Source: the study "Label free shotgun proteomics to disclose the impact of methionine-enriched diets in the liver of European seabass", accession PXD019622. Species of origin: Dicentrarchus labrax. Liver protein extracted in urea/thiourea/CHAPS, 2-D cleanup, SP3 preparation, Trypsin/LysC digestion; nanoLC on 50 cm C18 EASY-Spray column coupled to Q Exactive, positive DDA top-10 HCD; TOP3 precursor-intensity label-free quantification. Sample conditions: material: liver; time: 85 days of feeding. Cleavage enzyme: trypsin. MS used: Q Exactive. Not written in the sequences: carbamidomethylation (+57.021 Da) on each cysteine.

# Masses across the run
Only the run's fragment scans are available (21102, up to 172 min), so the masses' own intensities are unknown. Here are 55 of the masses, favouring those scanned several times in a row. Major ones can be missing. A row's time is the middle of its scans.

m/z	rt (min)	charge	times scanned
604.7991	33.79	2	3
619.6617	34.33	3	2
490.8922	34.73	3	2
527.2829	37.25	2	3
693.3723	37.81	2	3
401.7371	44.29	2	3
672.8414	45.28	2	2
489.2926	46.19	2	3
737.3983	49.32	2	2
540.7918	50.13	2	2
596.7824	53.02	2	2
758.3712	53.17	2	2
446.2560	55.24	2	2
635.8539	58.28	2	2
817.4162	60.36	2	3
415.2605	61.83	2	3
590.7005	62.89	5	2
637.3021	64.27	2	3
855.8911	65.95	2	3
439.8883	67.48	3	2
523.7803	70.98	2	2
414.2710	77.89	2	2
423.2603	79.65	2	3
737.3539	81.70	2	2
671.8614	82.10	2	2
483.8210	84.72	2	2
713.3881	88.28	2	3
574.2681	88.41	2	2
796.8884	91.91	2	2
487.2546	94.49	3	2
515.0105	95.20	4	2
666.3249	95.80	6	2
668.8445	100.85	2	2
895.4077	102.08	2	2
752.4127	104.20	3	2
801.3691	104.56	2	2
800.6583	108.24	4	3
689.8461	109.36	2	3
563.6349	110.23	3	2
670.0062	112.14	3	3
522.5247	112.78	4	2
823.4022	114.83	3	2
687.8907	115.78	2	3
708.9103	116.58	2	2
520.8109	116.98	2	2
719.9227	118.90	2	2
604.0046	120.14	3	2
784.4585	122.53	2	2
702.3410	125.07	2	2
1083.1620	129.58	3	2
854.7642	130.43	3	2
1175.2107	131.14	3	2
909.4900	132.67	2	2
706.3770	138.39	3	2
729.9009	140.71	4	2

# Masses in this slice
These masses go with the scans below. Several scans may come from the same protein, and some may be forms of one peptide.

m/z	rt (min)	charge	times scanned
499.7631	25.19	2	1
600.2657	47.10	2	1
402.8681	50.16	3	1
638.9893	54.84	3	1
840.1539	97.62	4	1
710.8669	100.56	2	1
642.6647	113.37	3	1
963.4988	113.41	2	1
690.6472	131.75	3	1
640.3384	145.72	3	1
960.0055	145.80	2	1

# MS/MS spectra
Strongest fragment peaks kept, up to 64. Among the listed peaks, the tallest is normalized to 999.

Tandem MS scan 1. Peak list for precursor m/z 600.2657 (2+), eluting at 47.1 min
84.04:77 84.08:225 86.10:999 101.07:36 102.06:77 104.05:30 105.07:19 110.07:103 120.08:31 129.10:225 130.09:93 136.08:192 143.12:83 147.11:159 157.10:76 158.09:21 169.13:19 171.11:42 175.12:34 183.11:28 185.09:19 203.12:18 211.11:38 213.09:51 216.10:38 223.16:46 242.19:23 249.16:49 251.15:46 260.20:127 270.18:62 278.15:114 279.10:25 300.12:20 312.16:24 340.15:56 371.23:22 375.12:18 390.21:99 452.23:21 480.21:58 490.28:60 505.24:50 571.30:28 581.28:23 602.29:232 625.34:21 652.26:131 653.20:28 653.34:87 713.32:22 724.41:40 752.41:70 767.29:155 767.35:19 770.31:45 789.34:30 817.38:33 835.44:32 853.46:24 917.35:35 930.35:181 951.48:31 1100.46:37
Hits:
#1 VGIYDGDSDMK	99%
Annotation: 84.08: K-17 immonium; 86.10: L/I immonium; 104.05: M immonium; 129.10: a2; 130.09: y1-17; 136.08: Y immonium; 143.12: GI-28 internal; 147.11: y1; 157.10: b2; 171.11: GI internal; 242.19: a3; 270.18: b3; 278.15: y2; 279.10: YD internal; 375.12: DGDS internal; 480.21: y4; 652.26: y6; 767.29: y7; 789.34: b8-18; 930.35: y8; 1100.46: y10

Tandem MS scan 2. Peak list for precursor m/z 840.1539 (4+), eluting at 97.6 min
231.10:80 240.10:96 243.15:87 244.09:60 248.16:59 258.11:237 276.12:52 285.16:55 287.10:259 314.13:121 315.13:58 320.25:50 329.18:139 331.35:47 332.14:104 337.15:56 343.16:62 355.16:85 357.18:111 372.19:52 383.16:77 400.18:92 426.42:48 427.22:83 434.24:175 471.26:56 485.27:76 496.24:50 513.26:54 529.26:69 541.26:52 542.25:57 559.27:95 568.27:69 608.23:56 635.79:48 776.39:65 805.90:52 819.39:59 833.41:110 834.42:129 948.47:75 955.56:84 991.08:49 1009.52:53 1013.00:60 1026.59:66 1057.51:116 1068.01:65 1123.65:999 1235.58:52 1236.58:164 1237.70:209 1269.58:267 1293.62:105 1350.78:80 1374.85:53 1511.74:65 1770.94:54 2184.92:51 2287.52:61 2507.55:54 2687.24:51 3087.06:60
Hits:
#1 TSSVGNDILGFDQEGQVVNKPDSHGGGLDWTK	90%
Annotation: 248.16: y2; 258.11: b3-18; 276.12: b3; 285.16: GQV internal; 287.10: GND internal; 315.13: QEG internal; 343.16: NDI internal; 357.18: b4-18; 400.18: GNDI internal; 434.24: y3; 529.26: y10^2+; 776.39: y7; 805.90: y15^2+; 833.41: y8; 1057.51: y10; 1068.01: y20-17^2+; 1269.58: y12; 1511.74: y14

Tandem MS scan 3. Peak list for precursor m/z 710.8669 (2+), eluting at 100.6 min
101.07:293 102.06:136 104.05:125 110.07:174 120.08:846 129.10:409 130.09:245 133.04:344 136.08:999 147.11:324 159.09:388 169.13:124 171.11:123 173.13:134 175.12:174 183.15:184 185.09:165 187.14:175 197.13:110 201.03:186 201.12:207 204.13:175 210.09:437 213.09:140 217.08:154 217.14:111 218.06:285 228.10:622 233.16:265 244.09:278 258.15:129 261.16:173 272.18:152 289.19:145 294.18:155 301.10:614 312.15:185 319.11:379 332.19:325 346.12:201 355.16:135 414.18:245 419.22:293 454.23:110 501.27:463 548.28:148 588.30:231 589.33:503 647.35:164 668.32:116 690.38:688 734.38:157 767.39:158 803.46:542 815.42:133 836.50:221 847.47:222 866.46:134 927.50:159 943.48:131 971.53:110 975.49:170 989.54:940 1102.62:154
Hits:
#1 GCTIWLTGLSGAGK	99%
Annotation: 129.10: y1-18; 130.09: y1-17; 133.04: C(cam) immonium; 147.11: y1; 159.09: W immonium; 204.13: y2; 218.06: b2; 258.15: y3-17; 301.10: b3-18; 319.11: b3; 332.19: y4; 414.18: b4-18; 419.22: y5; 589.33: y7; 690.38: y8; 803.46: y9; 971.53: y10-18; 989.54: y10; 1102.62: y11

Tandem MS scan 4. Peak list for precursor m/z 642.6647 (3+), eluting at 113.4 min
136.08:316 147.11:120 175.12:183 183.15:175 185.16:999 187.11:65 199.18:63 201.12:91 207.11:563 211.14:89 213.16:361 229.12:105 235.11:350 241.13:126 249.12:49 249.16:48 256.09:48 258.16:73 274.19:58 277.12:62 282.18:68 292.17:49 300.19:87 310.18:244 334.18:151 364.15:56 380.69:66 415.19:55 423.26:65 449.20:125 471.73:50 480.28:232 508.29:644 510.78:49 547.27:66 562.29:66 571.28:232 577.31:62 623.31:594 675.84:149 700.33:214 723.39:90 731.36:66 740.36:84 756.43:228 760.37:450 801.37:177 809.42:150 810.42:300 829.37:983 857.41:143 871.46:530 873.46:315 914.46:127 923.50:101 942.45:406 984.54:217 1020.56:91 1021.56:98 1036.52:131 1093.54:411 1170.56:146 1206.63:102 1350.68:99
Hits:
#1 TRPTDEELLDLYGLYK	99%
Annotation: 136.08: Y immonium; 147.11: y1; 241.13: b2-17; 258.16: b2; 292.17: y2-18; 310.18: y2; 334.18: LYG internal; 415.19: b7^2+; 423.26: y3; 449.20: DLYG internal; 471.73: b8^2+; 480.28: y4; 571.28: b5; 700.33: b6; 756.43: y6; 801.37: a7; 829.37: b7; 871.46: y7; 914.46: a8; 942.45: b8; 984.54: y8; 1170.56: b10

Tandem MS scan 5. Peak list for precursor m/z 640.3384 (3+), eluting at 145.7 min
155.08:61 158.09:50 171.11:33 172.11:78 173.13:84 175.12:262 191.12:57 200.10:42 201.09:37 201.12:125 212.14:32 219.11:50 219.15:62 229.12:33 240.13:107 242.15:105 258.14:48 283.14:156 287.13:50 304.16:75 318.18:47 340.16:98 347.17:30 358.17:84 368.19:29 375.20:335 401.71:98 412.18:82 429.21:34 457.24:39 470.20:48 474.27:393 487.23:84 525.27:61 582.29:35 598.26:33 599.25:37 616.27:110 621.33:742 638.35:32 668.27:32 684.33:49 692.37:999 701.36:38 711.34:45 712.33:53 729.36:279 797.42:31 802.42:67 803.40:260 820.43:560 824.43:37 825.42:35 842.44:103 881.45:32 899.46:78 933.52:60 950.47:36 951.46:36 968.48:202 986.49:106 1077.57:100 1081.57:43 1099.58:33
Hits:
#1 FGPGQELLGSLQAFVAER	99%
Annotation: 155.08: GP internal; 158.09: y1-17; 171.11: LG internal; 172.11: QA-28 internal; 173.13: SL-28 internal; 175.12: y1; 191.12: AF-28 internal; 200.10: QA internal; 201.09: AE internal; 201.12: SL internal; 219.11: AF internal; 240.13: LGS-18 internal; 242.15: LQ internal; 258.14: LGS internal; 283.14: PGQ internal; 287.13: y2-17; 304.16: y2; 318.18: AFV internal; 340.16: GPGQ internal; 347.17: QAF internal; 358.17: y3-17; 375.20: y3; 401.71: y7-18^2+; 412.18: PGQE internal; 457.24: y4-17; 470.20: b5-17; 474.27: y4; 487.23: b5; 525.27: PGQEL internal; 598.26: b6-18; 599.25: b6-17; 616.27: b6; 621.33: y5; 638.35: PGQELL internal; 692.37: y6; 701.36: a7; 711.34: b7-18; 712.33: b7-17; 729.36: b7; 802.42: y7-18; 803.40: y7-17; 820.43: y7; 824.43: b8-18; 825.42: b8-17; 842.44: b8; 881.45: b9-18; 899.46: b9; 933.52: y8; 968.48: b10-18; 986.49: b10; 1077.57: y10; 1081.57: b11-18; 1099.58: b11

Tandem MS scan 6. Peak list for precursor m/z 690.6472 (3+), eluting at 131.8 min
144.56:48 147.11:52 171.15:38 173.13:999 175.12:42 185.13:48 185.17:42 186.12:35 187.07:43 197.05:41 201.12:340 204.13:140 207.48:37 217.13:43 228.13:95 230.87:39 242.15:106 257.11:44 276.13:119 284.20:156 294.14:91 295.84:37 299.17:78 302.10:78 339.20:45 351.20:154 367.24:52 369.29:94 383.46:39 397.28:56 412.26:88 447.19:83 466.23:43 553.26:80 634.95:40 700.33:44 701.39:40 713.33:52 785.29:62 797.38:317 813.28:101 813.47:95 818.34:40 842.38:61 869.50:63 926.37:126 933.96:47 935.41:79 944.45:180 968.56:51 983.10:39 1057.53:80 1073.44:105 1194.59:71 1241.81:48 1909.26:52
Hits:
#1 SLADDVDCHIFPFSDFGK	99%
Annotation: 147.11: y1; 173.13: a2; 185.13: LA internal; 186.12: y2-18; 187.07: AD internal; 201.12: b2; 204.13: y2; 302.10: ADD internal; 351.20: y3; 447.19: PFSD internal; 466.23: y4; 553.26: y5; 700.33: y6; 797.38: y7; 842.38: y14^2+; 935.41: y16^2+; 944.45: y8; 1057.53: y9; 1194.59: y10

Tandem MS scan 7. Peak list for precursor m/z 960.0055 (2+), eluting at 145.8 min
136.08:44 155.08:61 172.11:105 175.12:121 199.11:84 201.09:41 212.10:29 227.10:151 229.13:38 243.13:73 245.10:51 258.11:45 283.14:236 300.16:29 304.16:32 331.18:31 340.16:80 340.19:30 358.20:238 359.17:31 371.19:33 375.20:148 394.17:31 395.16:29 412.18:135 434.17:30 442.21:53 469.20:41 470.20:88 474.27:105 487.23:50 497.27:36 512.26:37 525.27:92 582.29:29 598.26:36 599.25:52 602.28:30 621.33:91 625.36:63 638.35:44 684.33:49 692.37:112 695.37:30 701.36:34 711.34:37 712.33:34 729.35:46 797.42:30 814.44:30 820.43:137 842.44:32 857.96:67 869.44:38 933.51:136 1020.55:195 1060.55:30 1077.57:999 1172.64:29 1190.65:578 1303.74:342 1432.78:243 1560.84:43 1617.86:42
Same neutral mass as scan 5, at another charge and at about the same time. The peaks in common include that scan's y2, y3, y4, y5, y6, y7, y8 and y10.
Hits:
#1 FGPGQELLGSLQAFVAER	99%
Annotation: 155.08: GP internal; 175.12: y1; 201.09: AE internal; 212.10: GPG internal; 243.13: EL internal; 258.11: QE internal; 283.14: PGQ internal; 300.16: VAE internal; 304.16: y2; 331.18: a4; 340.16: GPGQ internal; 359.17: b4; 371.19: QEL internal; 375.20: y3; 412.18: PGQE internal; 470.20: b5-17; 474.27: y4; 487.23: b5; 525.27: PGQEL internal; 598.26: b6-18; 599.25: b6-17; 621.33: y5; 638.35: PGQELL internal; 692.37: y6; 701.36: a7; 711.34: b7-18; 712.33: b7-17; 729.35: b7; 814.44: a8; 820.43: y7; 842.44: b8; 857.96: y16^2+; 933.51: y8; 1020.55: y9; 1060.55: y10-17; 1077.57: y10; 1172.64: y11-18; 1190.65: y11; 1303.74: y12; 1432.78: y13; 1560.84: y14; 1617.86: y15

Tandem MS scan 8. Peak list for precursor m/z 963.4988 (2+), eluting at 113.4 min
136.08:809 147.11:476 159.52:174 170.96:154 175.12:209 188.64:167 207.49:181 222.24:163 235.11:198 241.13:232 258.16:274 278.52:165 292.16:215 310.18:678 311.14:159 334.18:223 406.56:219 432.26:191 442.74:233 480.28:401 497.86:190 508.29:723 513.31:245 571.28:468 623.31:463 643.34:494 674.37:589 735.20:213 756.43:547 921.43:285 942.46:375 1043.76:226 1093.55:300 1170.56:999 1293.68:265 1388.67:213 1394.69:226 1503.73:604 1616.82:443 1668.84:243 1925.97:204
The same neutral mass as scan 4, at another charge and at about the same time. Recurring here: that scan's b2, b5, b8, b10, y1, y2, y4 and y6.
Hits:
#1 TRPTDEELLDLYGLYK	99%
Annotation: 136.08: Y immonium; 147.11: y1; 241.13: b2-17; 258.16: b2; 292.16: y2-18; 310.18: y2; 334.18: LYG internal; 480.28: y4; 571.28: b5; 643.34: y5; 756.43: y6; 942.46: b8; 1170.56: b10; 1503.73: b13; 1616.82: b14; 1668.84: y14

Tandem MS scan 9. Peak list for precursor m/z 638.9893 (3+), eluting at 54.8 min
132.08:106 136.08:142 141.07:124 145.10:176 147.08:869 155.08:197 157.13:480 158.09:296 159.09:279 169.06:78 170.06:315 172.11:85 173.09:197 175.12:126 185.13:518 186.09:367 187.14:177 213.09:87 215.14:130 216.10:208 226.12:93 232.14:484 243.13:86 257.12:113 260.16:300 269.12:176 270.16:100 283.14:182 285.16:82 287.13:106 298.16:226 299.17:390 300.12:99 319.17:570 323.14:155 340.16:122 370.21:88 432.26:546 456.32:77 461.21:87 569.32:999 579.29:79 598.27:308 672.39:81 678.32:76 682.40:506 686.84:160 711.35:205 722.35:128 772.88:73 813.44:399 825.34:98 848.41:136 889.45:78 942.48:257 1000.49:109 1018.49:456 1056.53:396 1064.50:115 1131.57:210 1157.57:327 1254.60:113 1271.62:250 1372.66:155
Hits:
#1 LANATATNTNEMIHLSGR at M+1	99%
Annotation: 145.10: AT-28 internal; 155.08: AT-18 internal; 157.13: a2; 158.09: y1-17; 173.09: AT internal; 175.12: y1; 185.13: b2; 186.09: AN internal; 216.10: TN internal; 232.14: y2; 257.12: ANA internal; 269.12: NAT-18 internal; 285.16: y5^2+; 287.13: NAT internal; 299.17: b3; 319.17: y3; 370.21: b4; 432.26: y4; 569.32: y5; 579.29: y10^2+; 678.32: y12-17^2+; 682.40: y6; 686.84: y12^2+; 722.35: y13^2+; 772.88: y14^2+; 813.44: y7; 942.48: y8; 1056.53: y9; 1157.57: y10; 1254.60: y11-17; 1271.62: y11; 1372.66: y12

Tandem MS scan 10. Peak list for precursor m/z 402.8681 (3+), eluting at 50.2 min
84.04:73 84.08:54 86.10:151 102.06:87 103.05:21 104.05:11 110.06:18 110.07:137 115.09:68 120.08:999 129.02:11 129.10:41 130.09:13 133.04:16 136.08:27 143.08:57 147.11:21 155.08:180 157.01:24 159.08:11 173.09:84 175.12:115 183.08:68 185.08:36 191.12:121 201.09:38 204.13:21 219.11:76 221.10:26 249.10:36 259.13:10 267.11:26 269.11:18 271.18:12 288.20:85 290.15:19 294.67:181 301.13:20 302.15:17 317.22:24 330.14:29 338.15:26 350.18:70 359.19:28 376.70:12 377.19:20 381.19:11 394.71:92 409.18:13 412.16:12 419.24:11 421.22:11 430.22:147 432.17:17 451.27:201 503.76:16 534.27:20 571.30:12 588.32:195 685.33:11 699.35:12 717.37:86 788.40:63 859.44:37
Hits:
#1 EAFAAEHYLR	99%
Annotation: 84.04: E-18 immonium; 86.10: L/I immonium; 102.06: a1; 110.07: H immonium; 115.09: AA-28 internal; 120.08: F immonium; 136.08: Y immonium; 143.08: AA internal; 173.09: a2; 175.12: y1; 183.08: b2-18; 191.12: AF-28 internal; 201.09: b2; 219.11: AF internal; 249.10: EH-18 internal; 267.11: EH internal; 271.18: y2-17; 288.20: y2; 290.15: AFA internal; 294.67: y4^2+; 301.13: HY internal; 330.14: b3-18; 338.15: AEH internal; 350.18: y5-18^2+; 359.19: y5^2+; 394.71: y6^2+; 409.18: AAEH internal; 421.22: y7-18^2+; 430.22: y7^2+; 451.27: y3; 503.76: y8^2+; 571.30: y4-17; 588.32: y4; 699.35: y5-18; 717.37: y5; 788.40: y6; 859.44: y7

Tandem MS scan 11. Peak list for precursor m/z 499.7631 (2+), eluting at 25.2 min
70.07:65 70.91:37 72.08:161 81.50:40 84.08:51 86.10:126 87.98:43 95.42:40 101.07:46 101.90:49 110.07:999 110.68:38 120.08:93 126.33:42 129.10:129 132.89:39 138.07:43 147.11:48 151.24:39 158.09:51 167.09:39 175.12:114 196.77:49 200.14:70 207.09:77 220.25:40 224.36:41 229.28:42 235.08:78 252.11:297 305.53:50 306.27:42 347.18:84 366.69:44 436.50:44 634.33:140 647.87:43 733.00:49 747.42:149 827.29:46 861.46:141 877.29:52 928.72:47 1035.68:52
Hits:
#1 HNIGMAISR	99%
Annotation: 86.10: L/I immonium; 110.07: H immonium; 158.09: y1-17; 175.12: y1; 235.08: b2-17; 252.11: b2; 347.18: b3-18; 634.33: y6; 747.42: y7; 861.46: y8

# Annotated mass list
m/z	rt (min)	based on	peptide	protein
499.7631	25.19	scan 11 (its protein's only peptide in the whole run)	HNIGMAISR	Alpha-1,6-mannosyl-glycoprotein 2-beta-N-acetylglucosaminyltransferase (A0A8C4NJV1) (rests on one peptide)
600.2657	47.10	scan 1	VGIYDGDSDMK	Endoplasmic reticulum resident protein 27 (A0A8C4F509)
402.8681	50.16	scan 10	EAFAAEHYLR	copb2
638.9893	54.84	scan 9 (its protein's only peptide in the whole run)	LANATATNTNEMIHLSGR at M+1	PPC domain-containing protein (A0A8C4FAV6) (rests on one peptide)
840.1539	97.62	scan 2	TSSVGNDILGFDQEGQVVNKPDSHGGGLDWTK	gtpbp1l
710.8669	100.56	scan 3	GCTIWLTGLSGAGK	3'-phosphoadenosine 5'-phosphosulfate synthase 2a (A0A8C4HH16)
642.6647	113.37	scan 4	TRPTDEELLDLYGLYK	Acyl-CoA binding domain containing 7 (A0A8C4I8X7)
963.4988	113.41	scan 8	TRPTDEELLDLYGLYK	Acyl-CoA binding domain containing 7 (A0A8C4I8X7)
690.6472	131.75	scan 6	SLADDVDCHIFPFSDFGK	cpt1ab
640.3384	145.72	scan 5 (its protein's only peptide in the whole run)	FGPGQELLGSLQAFVAER	PPC domain-containing protein (A0A8C4FAV6) (rests on one peptide)
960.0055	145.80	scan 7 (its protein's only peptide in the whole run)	FGPGQELLGSLQAFVAER	PPC domain-containing protein (A0A8C4FAV6) (rests on one peptide)

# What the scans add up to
- Scans 5, 7 and 9: 2 peptides of PPC domain-containing protein (LOC127368665, A0A8C4FAV6). These scans cover residues 36-53 and 74-91 of its 169 residues.